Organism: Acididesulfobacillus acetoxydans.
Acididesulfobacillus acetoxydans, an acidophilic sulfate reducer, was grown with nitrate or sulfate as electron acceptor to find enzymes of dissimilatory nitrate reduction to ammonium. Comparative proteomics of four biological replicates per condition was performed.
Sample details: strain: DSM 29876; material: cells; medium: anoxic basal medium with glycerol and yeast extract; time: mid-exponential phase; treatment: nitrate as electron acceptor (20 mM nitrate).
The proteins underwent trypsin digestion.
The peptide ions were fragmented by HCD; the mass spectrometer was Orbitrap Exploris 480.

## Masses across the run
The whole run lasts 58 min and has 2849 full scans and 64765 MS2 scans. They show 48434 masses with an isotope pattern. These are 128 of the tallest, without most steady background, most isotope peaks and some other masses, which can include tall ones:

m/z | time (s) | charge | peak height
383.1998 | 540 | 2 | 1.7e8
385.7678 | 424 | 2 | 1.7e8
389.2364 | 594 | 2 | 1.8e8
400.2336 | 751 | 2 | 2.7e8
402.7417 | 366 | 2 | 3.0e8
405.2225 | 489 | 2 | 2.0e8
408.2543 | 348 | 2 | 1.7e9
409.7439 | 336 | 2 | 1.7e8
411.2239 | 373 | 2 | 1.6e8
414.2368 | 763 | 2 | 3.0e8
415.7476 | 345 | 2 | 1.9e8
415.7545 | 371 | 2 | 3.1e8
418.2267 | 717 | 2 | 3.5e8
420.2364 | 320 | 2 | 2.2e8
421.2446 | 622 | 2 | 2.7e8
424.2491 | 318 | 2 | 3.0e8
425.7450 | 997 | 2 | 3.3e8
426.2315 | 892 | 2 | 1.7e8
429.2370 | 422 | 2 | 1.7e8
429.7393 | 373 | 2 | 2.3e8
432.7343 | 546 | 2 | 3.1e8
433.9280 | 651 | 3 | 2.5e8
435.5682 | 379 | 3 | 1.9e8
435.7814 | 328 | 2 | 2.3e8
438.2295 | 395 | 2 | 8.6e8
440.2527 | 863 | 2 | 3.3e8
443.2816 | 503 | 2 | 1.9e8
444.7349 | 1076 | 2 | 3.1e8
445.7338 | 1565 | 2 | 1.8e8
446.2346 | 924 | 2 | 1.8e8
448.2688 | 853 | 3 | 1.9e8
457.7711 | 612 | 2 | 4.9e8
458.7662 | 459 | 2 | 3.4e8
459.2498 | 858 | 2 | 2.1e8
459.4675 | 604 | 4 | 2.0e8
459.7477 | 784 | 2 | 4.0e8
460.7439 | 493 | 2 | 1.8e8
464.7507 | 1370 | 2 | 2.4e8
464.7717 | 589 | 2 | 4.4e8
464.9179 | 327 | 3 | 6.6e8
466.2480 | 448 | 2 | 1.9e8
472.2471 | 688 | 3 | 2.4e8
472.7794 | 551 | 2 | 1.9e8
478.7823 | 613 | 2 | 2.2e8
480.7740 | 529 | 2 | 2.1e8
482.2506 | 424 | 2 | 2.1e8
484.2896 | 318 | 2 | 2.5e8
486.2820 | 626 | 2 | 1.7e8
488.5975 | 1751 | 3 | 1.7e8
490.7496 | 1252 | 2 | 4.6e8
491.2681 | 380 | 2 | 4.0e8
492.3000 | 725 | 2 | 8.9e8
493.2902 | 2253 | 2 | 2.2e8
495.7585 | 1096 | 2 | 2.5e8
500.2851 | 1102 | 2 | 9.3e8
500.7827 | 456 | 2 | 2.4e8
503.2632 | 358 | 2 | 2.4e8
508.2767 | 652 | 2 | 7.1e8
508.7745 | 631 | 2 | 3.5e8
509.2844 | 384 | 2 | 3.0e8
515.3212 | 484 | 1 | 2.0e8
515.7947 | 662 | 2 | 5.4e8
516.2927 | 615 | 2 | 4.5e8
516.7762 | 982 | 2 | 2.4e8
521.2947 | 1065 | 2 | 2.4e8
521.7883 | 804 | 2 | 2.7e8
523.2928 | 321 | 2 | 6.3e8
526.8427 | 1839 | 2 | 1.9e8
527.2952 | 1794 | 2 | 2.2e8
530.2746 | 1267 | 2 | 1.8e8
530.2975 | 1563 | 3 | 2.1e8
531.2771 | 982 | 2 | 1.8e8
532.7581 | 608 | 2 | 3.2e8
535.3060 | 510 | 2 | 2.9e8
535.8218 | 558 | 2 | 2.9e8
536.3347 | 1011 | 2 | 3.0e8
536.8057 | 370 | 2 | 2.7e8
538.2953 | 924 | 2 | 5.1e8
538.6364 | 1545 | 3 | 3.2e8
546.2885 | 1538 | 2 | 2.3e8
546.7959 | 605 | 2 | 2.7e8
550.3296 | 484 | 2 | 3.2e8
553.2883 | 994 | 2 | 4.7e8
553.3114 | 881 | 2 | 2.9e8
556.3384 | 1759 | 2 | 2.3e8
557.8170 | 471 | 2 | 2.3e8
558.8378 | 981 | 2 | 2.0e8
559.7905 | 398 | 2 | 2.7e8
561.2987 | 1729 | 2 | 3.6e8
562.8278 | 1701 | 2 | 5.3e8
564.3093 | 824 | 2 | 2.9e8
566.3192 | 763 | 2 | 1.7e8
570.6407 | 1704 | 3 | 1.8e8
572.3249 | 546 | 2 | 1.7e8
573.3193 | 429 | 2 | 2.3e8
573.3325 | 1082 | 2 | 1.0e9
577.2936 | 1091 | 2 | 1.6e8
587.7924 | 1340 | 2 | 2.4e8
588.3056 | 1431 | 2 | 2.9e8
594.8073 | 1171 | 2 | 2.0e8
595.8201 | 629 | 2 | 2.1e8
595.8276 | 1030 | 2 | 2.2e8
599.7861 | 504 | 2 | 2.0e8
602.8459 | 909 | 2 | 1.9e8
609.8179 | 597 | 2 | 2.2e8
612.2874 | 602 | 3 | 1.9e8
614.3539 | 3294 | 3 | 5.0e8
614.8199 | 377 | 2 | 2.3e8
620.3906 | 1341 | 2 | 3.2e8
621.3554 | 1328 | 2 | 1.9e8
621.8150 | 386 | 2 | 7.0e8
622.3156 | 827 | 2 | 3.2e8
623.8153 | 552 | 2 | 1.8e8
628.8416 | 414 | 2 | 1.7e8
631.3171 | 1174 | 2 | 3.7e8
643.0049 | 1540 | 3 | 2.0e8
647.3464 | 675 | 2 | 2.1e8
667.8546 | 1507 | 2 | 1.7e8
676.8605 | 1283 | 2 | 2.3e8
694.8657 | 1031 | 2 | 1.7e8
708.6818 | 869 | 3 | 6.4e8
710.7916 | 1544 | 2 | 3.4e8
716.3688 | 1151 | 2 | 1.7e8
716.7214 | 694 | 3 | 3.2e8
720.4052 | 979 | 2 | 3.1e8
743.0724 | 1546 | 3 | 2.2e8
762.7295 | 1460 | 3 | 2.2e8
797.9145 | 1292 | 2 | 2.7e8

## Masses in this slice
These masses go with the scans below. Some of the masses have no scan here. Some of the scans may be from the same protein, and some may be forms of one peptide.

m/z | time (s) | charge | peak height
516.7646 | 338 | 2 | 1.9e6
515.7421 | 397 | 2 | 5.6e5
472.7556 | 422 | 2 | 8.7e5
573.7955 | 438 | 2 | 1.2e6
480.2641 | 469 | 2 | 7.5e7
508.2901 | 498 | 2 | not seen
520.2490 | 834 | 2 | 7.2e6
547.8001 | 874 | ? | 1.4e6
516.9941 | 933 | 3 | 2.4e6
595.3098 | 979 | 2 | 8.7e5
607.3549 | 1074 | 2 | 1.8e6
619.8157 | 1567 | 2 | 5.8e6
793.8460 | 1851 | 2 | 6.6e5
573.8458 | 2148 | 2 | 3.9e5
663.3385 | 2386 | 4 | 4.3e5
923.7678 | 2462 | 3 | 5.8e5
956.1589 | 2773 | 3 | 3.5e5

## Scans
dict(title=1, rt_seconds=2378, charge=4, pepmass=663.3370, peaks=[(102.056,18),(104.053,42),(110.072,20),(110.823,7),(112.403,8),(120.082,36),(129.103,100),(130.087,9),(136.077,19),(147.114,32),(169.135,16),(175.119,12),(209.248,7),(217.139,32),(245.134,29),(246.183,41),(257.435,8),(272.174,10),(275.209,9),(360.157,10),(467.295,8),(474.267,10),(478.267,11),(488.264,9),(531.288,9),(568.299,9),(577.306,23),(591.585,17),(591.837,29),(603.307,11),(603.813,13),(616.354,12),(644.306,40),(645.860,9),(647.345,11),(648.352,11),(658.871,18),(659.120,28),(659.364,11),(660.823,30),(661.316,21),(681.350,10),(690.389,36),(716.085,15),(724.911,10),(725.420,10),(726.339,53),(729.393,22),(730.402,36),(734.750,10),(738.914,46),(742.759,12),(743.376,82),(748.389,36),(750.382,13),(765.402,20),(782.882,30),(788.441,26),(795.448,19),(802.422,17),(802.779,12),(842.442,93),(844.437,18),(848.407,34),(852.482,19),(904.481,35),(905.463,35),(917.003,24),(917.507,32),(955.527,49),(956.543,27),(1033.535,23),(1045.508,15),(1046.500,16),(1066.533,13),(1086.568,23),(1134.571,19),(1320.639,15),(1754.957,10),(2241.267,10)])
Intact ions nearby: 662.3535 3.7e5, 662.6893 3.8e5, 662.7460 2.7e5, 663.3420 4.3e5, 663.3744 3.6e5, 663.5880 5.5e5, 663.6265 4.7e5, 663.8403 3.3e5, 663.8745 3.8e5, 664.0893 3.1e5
Explained peaks: 102.056 -> imm. E | 104.053 -> imm. M | 129.103 -> y1-18 | 130.087 -> y1-17 | 147.114 -> y1 | 275.209 -> y2 | 478.267 -> b9^2 | 603.307 -> y11^2 | 603.813 -> y11^2 iso1 | 644.306 -> b6 | 647.345 -> y5 | 660.823 -> y12^2 | 726.339 -> y13^2 | 743.376 -> b7 | 748.389 -> y6 | 782.882 -> y14^2 | 842.442 -> b8 | 848.407 -> y15^2 | 904.481 -> y8 | 955.527 -> b9 | 1033.535 -> y9 | 1086.568 -> b10 | 1134.571 -> y10 | 1320.639 -> y12
Candidate peptides: {"AVDRSDVVLMLMDATEGVTEQDKK": "secure, 99%"}
From: GTPase Der (der, A0A8S0W3V3)

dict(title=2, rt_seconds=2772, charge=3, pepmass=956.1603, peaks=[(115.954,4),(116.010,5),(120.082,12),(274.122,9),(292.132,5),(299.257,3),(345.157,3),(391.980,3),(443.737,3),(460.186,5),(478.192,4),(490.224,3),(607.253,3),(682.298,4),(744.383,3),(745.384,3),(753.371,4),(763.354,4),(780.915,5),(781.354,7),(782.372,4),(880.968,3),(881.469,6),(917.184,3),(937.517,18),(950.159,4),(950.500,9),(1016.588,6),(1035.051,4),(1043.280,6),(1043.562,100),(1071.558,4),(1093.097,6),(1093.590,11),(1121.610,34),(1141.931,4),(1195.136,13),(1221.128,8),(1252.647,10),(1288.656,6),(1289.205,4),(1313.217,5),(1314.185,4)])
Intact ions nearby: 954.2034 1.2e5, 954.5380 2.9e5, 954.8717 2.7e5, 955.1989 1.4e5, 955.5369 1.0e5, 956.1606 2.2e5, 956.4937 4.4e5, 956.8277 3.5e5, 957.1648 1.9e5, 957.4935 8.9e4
Explained peaks: 120.082 -> imm. F | 274.122 -> b3-18 | 292.132 -> b3 | 345.157 -> b4-18 | 460.186 -> b5-18 | 478.192 -> b5 | 607.253 -> b6-18 | 682.298 -> b7 | 745.384 -> y13^2 | 763.354 -> b8-18 | 780.915 -> y14^2 | 781.354 -> b8 | 880.968 -> y16^2 | 881.469 -> y16^2 iso1 | 937.517 -> y17^2 | 950.159 -> p-18^3 | 950.500 -> p-18^3 iso1 | 1016.588 -> y9 | 1035.051 -> y19-17^2 | 1043.562 -> y19^2 | 1093.097 -> y20^2 | 1093.590 -> y20^2 iso1 | 1121.610 -> y21^2 | 1195.136 -> y22^2 | 1252.647 -> y23^2
Candidate peptides: {"GSFADFGVPDLSLAFPNDGRLVESLSR": "probable, 90%"}
From: Catalytic LigB subunit of aromatic ring-opening dioxygenase (DEACI_1292, A0A8S0W7D9)

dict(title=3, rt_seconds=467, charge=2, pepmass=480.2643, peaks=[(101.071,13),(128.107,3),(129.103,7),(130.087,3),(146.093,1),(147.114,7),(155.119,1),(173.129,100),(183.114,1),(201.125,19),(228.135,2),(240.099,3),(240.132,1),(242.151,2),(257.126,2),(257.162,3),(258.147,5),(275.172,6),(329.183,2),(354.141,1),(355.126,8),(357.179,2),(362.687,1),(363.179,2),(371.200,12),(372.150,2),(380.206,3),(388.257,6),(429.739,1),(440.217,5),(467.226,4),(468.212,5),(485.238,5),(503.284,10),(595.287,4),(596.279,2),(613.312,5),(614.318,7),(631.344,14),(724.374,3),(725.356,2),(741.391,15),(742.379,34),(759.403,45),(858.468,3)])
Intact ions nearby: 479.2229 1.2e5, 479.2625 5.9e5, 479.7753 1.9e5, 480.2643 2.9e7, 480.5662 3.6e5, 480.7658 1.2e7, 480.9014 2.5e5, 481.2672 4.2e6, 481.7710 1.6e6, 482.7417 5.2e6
Explained peaks: 101.071 -> imm. Q | 129.103 -> y1-18 | 130.087 -> y1-17 | 147.114 -> y1 | 173.129 -> a2 | 183.114 -> b2-18 | 201.125 -> b2 | 228.135 -> internal VQ | 242.151 -> internal LQ | 257.126 -> internal QQ | 257.162 -> y2-18 | 258.147 -> y2-17 | 275.172 -> y2 | 329.183 -> b3 | 357.179 -> internal QDL | 371.200 -> y6-18^2 | 372.150 -> internal QQD | 380.206 -> y6^2 | 388.257 -> y3 | 429.739 -> y7^2 | 440.217 -> b4-17 | 485.238 -> internal QQDL | 503.284 -> y4 | 614.318 -> y5-17 | 631.344 -> y5 | 741.391 -> y6-18 | 742.379 -> y6-17 | 759.403 -> y6 | 858.468 -> y7
Candidate peptides: {"TVQQDLQK": "secure, 99%"}
From: Ferritin-related protein (DEACI_2402, A0A8S0WP70)

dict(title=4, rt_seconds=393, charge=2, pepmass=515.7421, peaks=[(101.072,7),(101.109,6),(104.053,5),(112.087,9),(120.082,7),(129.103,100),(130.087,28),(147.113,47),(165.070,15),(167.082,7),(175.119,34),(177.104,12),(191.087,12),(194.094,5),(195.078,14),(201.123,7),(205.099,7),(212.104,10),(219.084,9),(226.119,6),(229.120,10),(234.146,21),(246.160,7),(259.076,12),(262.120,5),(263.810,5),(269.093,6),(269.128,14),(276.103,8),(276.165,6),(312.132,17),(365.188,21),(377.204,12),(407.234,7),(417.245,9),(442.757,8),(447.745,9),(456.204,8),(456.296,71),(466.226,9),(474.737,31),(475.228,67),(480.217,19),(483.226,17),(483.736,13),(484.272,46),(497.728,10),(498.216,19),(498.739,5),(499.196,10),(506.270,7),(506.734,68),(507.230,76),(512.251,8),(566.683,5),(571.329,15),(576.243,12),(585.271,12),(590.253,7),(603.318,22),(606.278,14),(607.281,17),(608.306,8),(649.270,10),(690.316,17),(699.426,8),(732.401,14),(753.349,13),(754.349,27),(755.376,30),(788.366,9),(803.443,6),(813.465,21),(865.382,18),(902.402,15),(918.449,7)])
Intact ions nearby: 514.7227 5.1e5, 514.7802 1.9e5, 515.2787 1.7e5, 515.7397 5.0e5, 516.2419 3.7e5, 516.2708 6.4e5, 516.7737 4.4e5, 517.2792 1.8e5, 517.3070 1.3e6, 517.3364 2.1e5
Explained peaks: 101.072 -> a1 | 101.109 -> imm. K | 104.053 -> imm. M | 120.082 -> imm. F | 129.103 -> y1-18 | 130.087 -> y1-17 | 147.113 -> y1 | 212.104 -> b2-64 | 234.146 -> y2 | 259.076 -> b2-17 | 276.103 -> b2 | 365.188 -> y3 | 480.217 -> y4 | 506.734 -> p-18^2 | 507.230 -> p-17^2 | 608.306 -> y5 | 649.270 -> b5-17 | 755.376 -> y6 | 902.402 -> y7
Candidate peptides: {"QM(ox)FKDMSK": "secure, 99%"}
From: Ferritin-related protein (DEACI_2402, A0A8S0WP70)

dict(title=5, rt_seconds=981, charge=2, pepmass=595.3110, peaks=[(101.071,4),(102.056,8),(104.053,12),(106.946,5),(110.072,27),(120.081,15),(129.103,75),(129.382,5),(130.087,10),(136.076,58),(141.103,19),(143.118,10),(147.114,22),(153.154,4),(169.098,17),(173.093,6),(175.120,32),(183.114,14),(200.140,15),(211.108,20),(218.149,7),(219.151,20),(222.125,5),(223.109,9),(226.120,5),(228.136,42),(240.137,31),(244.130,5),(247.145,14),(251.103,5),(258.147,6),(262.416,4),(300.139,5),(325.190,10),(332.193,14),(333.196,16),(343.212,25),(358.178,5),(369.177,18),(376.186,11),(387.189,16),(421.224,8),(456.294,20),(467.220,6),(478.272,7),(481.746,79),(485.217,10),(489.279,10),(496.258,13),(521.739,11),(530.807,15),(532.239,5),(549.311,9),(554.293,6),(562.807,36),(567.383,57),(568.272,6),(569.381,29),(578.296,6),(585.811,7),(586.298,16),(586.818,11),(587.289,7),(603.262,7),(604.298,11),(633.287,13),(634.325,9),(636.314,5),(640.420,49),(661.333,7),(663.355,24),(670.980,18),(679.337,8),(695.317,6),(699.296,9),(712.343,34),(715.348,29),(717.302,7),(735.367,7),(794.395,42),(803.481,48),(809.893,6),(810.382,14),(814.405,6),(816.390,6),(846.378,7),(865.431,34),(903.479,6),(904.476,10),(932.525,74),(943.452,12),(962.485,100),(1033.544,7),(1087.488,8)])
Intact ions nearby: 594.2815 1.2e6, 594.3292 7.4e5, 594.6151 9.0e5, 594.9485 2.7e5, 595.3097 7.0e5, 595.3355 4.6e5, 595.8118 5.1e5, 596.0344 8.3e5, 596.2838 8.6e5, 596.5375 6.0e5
Explained peaks: 104.053 -> imm. M | 129.103 -> y1-18 | 130.087 -> y1-17 | 147.114 -> y1 | 200.140 -> a2 | 211.108 -> b2-17 | 228.136 -> b2 | 300.139 -> internal PAM | 325.190 -> b3 | 478.272 -> y4 | 481.746 -> y9^2 | 485.217 -> internal PAMNA | 549.311 -> y5 | 663.355 -> y6 | 695.317 -> b7-17 | 712.343 -> b7 | 794.395 -> y7 | 865.431 -> y8 | 962.485 -> y9
Candidate peptides: {"INPAMNATMVK": "secure, 99%"}
From: Formate dehydrogenase, nitrate-inducible, major subunit (DEACI_2866, A0A8S0VXR2)
Probable second peptide in the scan: EKEYALLPAR [z=2] - 175.120 -> y1 | 258.147 -> b2 | 343.212 -> y3 | 387.189 -> b3 | 456.294 -> y4 | 569.381 -> y5 | 640.420 -> y6 | 803.481 -> y7 | 932.525 -> y8

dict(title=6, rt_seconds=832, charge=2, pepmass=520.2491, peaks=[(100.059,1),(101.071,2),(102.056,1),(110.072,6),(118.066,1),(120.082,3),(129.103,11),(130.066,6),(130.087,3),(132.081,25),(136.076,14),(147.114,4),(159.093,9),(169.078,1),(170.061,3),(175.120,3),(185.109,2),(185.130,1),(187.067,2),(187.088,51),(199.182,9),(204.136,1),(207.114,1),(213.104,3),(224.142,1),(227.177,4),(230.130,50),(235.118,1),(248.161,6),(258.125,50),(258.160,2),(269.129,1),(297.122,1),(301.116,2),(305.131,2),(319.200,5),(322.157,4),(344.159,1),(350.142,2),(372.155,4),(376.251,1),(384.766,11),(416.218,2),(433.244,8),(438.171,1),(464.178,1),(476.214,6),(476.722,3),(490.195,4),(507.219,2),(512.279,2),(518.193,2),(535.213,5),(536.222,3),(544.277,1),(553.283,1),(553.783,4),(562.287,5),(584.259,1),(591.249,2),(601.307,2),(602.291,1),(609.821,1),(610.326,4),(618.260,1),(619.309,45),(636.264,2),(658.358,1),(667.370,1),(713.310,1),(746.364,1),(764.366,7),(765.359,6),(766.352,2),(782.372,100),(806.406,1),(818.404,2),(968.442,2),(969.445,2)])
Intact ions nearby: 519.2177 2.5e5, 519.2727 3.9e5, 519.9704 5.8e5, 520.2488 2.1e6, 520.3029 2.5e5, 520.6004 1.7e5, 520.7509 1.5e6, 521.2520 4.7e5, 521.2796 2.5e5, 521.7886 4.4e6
Explained peaks: 102.056 -> imm. E | 129.103 -> y1-18 | 130.087 -> y1-17 | 136.076 -> imm. Y | 147.114 -> y1 | 159.093 -> imm. W | 230.130 -> a2 | 248.161 -> y2 | 258.125 -> b2 | 301.116 -> internal GEN | 319.200 -> y3 | 372.155 -> internal GENA | 416.218 -> y4-17 | 433.244 -> y4 | 464.178 -> internal YGEN | 476.214 -> y8-17^2 | 544.277 -> y5-18 | 562.287 -> y5 | 619.309 -> y6 | 764.366 -> y7-18 | 782.372 -> y7
Candidate peptides: {"AWYGENATK": "secure, 99%"}
From: Formate dehydrogenase, nitrate-inducible, major subunit (DEACI_2866, A0A8S0VXR2)

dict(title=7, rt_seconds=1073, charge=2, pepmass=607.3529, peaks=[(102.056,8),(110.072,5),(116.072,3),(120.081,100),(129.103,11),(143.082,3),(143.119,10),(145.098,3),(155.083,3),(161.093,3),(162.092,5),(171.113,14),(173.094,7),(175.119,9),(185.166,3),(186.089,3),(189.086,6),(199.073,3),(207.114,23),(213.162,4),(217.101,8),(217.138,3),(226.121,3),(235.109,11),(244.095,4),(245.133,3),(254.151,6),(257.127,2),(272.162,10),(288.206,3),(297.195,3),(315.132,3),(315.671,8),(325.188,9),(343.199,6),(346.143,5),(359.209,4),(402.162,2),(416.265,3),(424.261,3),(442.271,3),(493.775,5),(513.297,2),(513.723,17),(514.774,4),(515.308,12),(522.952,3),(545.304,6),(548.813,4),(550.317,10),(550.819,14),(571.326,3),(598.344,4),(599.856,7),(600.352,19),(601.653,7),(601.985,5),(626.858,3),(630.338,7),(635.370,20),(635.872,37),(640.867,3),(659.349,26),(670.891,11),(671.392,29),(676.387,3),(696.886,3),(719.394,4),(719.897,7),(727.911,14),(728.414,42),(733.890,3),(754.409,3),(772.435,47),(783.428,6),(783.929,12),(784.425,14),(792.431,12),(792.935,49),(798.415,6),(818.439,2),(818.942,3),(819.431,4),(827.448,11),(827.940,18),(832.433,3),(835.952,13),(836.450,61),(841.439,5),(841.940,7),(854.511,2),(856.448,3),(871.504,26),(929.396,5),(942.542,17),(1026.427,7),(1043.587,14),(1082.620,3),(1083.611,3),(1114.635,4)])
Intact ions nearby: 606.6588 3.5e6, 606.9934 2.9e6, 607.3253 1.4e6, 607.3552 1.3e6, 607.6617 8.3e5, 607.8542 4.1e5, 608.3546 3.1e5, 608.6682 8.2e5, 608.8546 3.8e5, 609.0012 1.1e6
Explained peaks: 102.056 -> imm. E | 143.119 -> a2 | 171.113 -> b2 | 175.119 -> y1 | 254.151 -> b3-18 | 272.162 -> b3 | 288.206 -> y2 | 325.188 -> b4-18 | 343.199 -> b4 | 416.265 -> y3 | 424.261 -> b5-18 | 442.271 -> b5 | 513.297 -> y9-18^2 | 545.304 -> y4 | 548.813 -> y10-18^2 | 598.344 -> p-18^2 | 659.349 -> y5 | 772.435 -> y6 | 871.504 -> y7 | 942.542 -> y8 | 1043.587 -> y9 | 1114.635 -> y10
Candidate peptides: {"VATAVLNEQIR": "secure, 99%"}
From: GTPase Der (der, A0A8S0W3V3)

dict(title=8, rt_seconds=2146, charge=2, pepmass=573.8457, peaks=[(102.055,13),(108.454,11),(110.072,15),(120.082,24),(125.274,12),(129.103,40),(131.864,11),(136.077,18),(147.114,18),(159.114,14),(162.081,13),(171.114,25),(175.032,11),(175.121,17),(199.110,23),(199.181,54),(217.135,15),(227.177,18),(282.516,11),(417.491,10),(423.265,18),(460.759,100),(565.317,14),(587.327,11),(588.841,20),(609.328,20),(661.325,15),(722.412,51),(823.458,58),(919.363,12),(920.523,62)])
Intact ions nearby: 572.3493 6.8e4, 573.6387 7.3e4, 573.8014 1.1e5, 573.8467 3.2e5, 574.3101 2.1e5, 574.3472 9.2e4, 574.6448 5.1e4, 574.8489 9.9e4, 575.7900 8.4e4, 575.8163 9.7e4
Explained peaks: 129.103 -> y1-18 | 136.077 -> imm. Y | 147.114 -> y1 | 171.114 -> internal PT-28 | 199.110 -> internal PT | 199.181 -> a2 | 227.177 -> b2 | 423.265 -> y3 | 460.759 -> y8^2 | 609.328 -> y5 | 661.325 -> internal PTLADY | 722.412 -> y6 | 823.458 -> y7 | 920.523 -> y8
Candidate peptides: {"LLPTLADYLK": "secure, 99%"}
From: Formate dehydrogenase, nitrate-inducible, major subunit (DEACI_2866, A0A8S0VXR2)

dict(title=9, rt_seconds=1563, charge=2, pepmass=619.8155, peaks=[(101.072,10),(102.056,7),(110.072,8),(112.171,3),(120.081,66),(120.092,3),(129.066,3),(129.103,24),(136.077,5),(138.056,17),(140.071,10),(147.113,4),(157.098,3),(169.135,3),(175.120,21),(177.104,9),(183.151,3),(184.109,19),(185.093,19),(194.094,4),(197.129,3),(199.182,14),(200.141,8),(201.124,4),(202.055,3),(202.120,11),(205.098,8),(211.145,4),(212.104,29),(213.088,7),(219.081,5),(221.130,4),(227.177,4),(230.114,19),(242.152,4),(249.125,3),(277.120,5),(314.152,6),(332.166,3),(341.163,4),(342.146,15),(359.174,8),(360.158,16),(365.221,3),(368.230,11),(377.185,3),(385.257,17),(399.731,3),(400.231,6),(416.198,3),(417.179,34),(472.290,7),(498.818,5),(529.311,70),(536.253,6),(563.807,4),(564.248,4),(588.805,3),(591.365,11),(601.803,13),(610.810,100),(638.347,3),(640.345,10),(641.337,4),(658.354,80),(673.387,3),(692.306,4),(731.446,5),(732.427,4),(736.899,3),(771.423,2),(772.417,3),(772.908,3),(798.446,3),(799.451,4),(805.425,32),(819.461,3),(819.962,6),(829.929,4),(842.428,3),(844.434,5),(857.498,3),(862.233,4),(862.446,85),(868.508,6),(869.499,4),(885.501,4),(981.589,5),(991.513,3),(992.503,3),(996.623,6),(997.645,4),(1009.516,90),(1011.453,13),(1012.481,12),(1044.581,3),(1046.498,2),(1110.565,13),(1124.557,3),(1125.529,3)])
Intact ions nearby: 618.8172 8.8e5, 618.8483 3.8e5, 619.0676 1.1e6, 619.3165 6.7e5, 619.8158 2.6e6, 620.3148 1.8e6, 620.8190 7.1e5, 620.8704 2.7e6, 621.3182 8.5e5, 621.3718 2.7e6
Explained peaks: 101.072 -> a1 | 102.056 -> imm. E | 120.081 -> imm. F | 157.098 -> internal SP-28 | 175.120 -> y1 | 177.104 -> internal FG-28 | 183.151 -> internal PL-28 | 185.093 -> internal SP | 202.120 -> a2 | 205.098 -> internal FG | 211.145 -> internal PL | 212.104 -> b2-18 | 213.088 -> b2-17 | 221.130 -> internal TF-28 | 230.114 -> b2 | 249.125 -> internal TF | 277.120 -> internal FE | 359.174 -> b3-18 | 360.158 -> b3-17 | 368.230 -> y3-17 | 377.185 -> b3 | 385.257 -> y3 | 416.198 -> b4-18 | 417.179 -> b4-17 | 472.290 -> y4 | 529.311 -> y5 | 564.248 -> b5-17 | 610.810 -> p-18^2 | 640.345 -> y6-18 | 658.354 -> y6 | 692.306 -> b6-18 | 805.425 -> y7 | 844.434 -> y8-18 | 862.446 -> y8 | 991.513 -> y9-18 | 1009.516 -> y9 | 1046.498 -> b10-18 | 1110.565 -> y10
Candidate peptides: {"QTFGFEGSPLR": "secure, 99%"}
From: GTPase Der (der, A0A8S0W3V3)

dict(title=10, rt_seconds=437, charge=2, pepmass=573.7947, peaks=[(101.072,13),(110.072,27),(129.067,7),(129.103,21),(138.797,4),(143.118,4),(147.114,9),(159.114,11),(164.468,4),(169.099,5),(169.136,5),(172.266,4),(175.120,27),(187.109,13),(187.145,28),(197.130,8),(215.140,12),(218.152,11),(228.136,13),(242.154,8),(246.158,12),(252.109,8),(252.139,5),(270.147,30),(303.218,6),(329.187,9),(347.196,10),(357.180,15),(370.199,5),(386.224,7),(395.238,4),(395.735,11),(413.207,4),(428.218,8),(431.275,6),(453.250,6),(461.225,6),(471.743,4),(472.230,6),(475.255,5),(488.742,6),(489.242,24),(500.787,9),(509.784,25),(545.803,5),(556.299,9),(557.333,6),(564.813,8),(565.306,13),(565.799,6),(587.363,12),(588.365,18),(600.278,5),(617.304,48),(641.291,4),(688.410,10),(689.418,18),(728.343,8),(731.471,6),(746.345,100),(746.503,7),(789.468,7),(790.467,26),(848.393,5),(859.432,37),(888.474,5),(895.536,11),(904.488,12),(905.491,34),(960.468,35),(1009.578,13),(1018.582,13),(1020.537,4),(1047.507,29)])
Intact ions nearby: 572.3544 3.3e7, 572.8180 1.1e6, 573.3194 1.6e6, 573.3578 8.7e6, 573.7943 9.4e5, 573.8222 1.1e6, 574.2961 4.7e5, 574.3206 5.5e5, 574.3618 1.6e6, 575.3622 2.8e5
Explained peaks: 101.072 -> imm. Q | 159.114 -> a2 | 169.099 -> b2-18 | 175.120 -> y1 | 187.109 -> b2 | 187.145 -> internal TI-28 | 197.130 -> internal TI-18 | 215.140 -> internal TI | 246.158 -> y2 | 270.147 -> b3-18 | 471.743 -> y8-18^2 | 472.230 -> y8-17^2 | 489.242 -> y4 | 600.278 -> y5-17 | 617.304 -> y5 | 728.343 -> y6-18 | 746.345 -> y6 | 859.432 -> y7 | 960.468 -> y8 | 1047.507 -> y9
Candidate peptides: {"VSTIEQNEAR": "secure, 99%"}
From: Resolvase, N-terminal catalytic domain protein (DEACI_0325, A0A8S0X6E1)
Probable second peptide in the scan: GALDTTGVQKR [z=2] - 129.067 -> b2 | 303.218 -> y2 | 357.180 -> b4 | 431.275 -> y3 | 587.363 -> y5 | 688.410 -> y6 | 904.488 -> y8

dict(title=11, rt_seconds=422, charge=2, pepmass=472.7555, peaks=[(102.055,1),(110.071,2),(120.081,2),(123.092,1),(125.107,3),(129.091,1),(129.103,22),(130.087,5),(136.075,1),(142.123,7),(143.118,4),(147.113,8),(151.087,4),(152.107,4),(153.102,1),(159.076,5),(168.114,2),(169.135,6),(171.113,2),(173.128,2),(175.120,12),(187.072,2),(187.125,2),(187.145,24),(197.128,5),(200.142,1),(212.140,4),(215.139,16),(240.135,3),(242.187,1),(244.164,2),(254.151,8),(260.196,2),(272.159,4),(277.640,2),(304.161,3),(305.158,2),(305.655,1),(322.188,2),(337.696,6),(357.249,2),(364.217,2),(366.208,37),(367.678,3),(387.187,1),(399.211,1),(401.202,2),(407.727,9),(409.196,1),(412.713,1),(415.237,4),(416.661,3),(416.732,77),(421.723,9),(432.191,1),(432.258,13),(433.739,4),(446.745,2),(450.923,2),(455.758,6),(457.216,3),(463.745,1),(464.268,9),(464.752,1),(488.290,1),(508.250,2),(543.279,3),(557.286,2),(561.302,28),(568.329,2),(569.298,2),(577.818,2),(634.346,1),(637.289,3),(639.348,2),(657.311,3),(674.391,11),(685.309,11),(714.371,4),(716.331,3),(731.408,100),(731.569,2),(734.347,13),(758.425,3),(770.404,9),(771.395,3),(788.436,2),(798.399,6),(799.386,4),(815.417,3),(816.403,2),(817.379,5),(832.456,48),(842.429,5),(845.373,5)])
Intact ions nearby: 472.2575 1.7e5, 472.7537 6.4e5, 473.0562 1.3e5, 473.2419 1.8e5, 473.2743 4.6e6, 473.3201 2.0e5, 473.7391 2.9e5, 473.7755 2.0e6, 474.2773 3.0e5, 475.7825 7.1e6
Explained peaks: 129.103 -> y1-18 | 130.087 -> y1-17 | 147.113 -> y1 | 159.076 -> a2 | 187.072 -> b2 | 242.187 -> y2-18 | 260.196 -> y2 | 277.640 -> b5^2 | 415.237 -> y7^2 | 457.216 -> b4 | 463.745 -> p-18^2 | 488.290 -> y4 | 657.311 -> a6 | 685.309 -> b6 | 758.425 -> y6 | 798.399 -> b7
Candidate peptides: {"DANRPMLK": "probable, 90%"}
From: Resolvase, N-terminal catalytic domain protein (DEACI_0325, A0A8S0X6E1)

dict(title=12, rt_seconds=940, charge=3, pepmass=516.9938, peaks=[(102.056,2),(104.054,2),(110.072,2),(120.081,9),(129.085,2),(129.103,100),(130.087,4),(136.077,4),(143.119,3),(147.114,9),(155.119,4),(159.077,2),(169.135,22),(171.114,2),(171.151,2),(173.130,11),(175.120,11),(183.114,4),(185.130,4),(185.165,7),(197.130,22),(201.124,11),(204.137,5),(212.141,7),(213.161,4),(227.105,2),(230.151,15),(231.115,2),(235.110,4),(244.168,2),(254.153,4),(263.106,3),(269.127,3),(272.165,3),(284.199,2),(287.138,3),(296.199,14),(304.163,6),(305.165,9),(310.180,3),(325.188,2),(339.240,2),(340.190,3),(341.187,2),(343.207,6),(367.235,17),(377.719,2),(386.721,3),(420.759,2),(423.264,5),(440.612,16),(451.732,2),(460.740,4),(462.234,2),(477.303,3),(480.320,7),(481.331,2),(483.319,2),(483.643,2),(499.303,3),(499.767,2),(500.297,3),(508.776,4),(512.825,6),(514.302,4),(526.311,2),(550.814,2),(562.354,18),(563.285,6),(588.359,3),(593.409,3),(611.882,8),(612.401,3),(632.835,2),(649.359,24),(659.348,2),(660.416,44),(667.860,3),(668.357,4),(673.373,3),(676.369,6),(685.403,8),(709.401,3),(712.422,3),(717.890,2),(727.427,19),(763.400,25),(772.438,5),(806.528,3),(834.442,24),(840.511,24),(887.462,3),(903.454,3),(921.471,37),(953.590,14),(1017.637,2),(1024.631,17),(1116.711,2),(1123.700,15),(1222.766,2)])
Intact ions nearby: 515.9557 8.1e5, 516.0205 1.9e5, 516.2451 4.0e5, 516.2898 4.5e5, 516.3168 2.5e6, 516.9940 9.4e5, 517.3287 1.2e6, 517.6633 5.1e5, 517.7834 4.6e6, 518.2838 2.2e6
Explained peaks: 129.103 -> y1-18 | 130.087 -> y1-17 | 147.114 -> y1 | 204.137 -> y2 | 212.141 -> b2-18 | 230.151 -> b2 | 284.199 -> internal VAI | 296.199 -> internal PVV | 310.180 -> b3-17 | 367.235 -> internal PVVA | 420.759 -> y8^2 | 440.612 -> y13^3 | 477.303 -> y9^2 | 480.320 -> internal PVVAI | 512.825 -> y10^2 | 514.302 -> y5 | 562.354 -> y11^2 | 593.409 -> internal PVVAIL | 611.882 -> y12^2 | 660.416 -> y13^2 | 727.427 -> y7 | 840.511 -> y8 | 953.590 -> y9 | 1024.631 -> y10 | 1123.700 -> y11 | 1222.766 -> y12
Candidate peptides: {"TKPVVAILGRPNVGK": "secure, 99%"}
From: GTPase Der (der, A0A8S0W3V3)

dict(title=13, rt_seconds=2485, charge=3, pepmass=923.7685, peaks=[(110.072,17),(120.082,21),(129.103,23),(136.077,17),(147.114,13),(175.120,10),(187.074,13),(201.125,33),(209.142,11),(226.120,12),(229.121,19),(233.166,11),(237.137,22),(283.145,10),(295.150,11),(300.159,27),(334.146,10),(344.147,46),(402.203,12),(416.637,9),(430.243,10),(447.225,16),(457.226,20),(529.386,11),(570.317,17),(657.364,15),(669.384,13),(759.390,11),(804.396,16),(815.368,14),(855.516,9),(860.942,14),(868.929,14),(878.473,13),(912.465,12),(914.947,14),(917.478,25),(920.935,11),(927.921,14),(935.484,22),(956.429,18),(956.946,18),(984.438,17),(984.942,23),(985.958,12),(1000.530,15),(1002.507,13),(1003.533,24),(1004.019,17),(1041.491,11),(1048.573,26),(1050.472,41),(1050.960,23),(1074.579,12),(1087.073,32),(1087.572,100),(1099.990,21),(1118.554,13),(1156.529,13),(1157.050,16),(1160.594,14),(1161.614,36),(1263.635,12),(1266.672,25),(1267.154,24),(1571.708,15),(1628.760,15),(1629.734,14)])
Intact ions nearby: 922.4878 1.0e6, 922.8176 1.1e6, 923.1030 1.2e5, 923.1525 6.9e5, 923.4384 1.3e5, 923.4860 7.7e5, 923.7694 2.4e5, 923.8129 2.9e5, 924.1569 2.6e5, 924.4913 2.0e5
Explained peaks: nothing assigned
Candidate peptides: no confident match

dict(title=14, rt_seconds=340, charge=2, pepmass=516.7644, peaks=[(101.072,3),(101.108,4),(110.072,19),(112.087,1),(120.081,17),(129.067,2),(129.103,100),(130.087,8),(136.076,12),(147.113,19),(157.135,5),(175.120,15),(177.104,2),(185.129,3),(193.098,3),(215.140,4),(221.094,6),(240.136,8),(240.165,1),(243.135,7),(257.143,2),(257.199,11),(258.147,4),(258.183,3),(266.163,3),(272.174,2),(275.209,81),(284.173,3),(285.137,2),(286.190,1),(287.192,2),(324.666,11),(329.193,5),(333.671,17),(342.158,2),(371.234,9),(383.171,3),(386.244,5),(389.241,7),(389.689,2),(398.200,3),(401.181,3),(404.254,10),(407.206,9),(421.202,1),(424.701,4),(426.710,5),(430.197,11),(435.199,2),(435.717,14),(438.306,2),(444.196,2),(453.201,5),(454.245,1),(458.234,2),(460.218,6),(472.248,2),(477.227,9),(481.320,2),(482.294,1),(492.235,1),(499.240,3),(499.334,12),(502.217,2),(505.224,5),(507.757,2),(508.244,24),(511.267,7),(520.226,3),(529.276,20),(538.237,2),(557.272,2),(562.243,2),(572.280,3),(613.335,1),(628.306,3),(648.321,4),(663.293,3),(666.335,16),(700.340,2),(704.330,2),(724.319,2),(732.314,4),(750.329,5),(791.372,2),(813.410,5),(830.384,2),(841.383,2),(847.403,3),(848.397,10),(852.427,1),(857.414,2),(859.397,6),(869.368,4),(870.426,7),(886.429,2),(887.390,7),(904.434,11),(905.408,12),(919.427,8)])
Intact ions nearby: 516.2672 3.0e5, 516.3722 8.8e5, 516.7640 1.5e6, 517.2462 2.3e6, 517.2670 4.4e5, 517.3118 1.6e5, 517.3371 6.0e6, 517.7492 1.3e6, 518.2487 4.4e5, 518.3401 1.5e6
Explained peaks: 101.108 -> imm. K | 110.072 -> imm. H | 129.103 -> y1-18 | 130.087 -> y1-17 | 136.076 -> imm. Y | 147.113 -> y1 | 157.135 -> a2 | 185.129 -> b2 | 424.701 -> y8^2 | 458.234 -> b5-18 | 460.218 -> y9^2 | 507.757 -> p-18^2 | 508.244 -> p-17^2 | 557.272 -> y5 | 628.306 -> y6 | 791.372 -> y7 | 830.384 -> y8-18 | 848.397 -> y8 | 919.427 -> y9
Candidate peptides: {"IAGYAHESGK": "secure, 99%"}
From: GTPase Der (der, A0A8S0W3V3)

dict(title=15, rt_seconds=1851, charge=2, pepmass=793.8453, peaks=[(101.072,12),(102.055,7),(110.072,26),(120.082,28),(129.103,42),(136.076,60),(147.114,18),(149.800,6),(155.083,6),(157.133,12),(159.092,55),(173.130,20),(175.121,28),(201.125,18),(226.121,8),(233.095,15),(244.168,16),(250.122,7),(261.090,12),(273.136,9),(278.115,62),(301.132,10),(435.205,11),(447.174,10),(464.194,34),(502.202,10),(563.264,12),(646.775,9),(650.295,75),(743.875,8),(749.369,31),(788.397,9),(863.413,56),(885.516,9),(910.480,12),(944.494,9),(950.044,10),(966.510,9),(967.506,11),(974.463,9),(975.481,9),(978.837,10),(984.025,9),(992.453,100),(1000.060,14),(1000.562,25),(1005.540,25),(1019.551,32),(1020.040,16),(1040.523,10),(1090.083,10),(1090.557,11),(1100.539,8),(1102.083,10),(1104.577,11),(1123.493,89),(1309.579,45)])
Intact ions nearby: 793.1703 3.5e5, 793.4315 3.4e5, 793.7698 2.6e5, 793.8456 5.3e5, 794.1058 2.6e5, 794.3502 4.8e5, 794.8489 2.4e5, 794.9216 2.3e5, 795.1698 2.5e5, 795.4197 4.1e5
Explained peaks: 101.072 -> imm. Q | 102.055 -> imm. E | 136.076 -> imm. Y | 159.092 -> imm. W | 175.121 -> y1 | 250.122 -> a2 | 261.090 -> b2-17 | 273.136 -> internal NW-28 | 278.115 -> b2 | 301.132 -> internal NW | 435.205 -> y3 | 447.174 -> b3-17 | 464.194 -> b3 | 563.264 -> y4 | 646.775 -> y10-17^2 | 650.295 -> y5 | 749.369 -> y6 | 863.413 -> y7 | 992.453 -> y8 | 1123.493 -> y9 | 1309.579 -> y10
Candidate peptides: {"YNWMENVSQMER": "secure, 99%"}
From: Glycosyl transferase group 1 (DEACI_0249, A0A8S0VVJ3)

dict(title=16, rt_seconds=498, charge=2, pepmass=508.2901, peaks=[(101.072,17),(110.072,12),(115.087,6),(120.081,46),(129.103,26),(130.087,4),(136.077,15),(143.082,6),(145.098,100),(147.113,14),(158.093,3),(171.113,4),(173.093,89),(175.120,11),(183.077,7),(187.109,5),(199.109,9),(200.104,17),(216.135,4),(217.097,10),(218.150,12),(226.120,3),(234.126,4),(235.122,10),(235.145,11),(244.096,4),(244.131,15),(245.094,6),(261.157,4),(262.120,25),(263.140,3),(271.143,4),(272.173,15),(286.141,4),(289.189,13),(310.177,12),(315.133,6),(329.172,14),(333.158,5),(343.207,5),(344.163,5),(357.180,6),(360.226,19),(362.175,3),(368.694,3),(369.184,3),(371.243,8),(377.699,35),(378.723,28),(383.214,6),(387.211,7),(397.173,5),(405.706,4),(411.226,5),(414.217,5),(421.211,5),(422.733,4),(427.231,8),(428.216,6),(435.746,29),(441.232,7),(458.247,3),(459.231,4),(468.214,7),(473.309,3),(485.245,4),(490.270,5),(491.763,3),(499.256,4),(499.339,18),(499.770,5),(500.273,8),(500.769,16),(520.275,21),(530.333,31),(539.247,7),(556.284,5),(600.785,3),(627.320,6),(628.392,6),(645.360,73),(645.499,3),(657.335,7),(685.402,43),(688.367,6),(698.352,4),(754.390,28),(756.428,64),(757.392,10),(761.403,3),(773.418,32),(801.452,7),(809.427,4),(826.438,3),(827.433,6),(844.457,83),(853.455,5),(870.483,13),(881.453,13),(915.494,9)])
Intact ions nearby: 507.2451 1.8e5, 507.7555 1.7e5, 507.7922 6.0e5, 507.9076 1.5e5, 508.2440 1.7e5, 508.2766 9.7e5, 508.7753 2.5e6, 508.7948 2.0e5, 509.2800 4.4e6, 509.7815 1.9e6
Explained peaks: nothing assigned
Candidate peptides: not identified

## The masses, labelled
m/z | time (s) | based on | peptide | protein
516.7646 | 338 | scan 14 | IAGYAHESGK | der
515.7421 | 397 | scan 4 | QM(ox)FKDMSK | Ferritin-related protein (A0A8S0WP70)
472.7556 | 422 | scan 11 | DANRPMLK | Resolvase, N-terminal catalytic domain protein (A0A8S0X6E1)
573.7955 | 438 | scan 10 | VSTIEQNEAR | Resolvase, N-terminal catalytic domain protein (A0A8S0X6E1)
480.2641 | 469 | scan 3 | TVQQDLQK | Ferritin-related protein (A0A8S0WP70)
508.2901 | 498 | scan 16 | unknown | -
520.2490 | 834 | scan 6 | AWYGENATK | Formate dehydrogenase, nitrate-inducible, major subunit (A0A8S0VXR2)
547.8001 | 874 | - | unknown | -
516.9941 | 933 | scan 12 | TKPVVAILGRPNVGK | der
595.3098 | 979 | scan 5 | INPAMNATMVK | Formate dehydrogenase, nitrate-inducible, major subunit (A0A8S0VXR2)
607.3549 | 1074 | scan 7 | VATAVLNEQIR | der
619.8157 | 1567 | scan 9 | QTFGFEGSPLR | der
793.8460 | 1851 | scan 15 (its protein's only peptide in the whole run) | YNWMENVSQMER | Glycosyl transferase group 1 (A0A8S0VVJ3) (rests on one peptide)
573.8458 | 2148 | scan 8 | LLPTLADYLK | Formate dehydrogenase, nitrate-inducible, major subunit (A0A8S0VXR2)
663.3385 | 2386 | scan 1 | AVDRSDVVLMLMDATEGVTEQDKK | der
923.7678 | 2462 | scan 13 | unknown | -
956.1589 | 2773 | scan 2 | GSFADFGVPDLSLAFPNDGRLVESLSR | Catalytic LigB subunit of aromatic ring-opening dioxygenase (A0A8S0W7D9)

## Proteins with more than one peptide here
- Scans 1, 7, 9, 12 and 14: 5 peptides of GTPase Der (der, A0A8S0W3V3). These scans cover residues 4-18, 259-292, 359-369 and 424-434 of its 445 residues.
- Scans 3 and 4: 2 peptides of Ferritin-related protein (DEACI_2402, A0A8S0WP70). These scans cover residues 2-9 and 35-42 of its 70 residues.
- Scans 5, 6 and 8: 3 peptides of Formate dehydrogenase, nitrate-inducible, major subunit (DEACI_2866, A0A8S0VXR2). These scans cover residues 291-299, 311-321 and 483-492 of its 811 residues.
- Scans 10 and 11: 2 peptides of Resolvase, N-terminal catalytic domain protein (DEACI_0325, A0A8S0X6E1). These scans cover residues 8-17 and 39-46 of its 194 residues.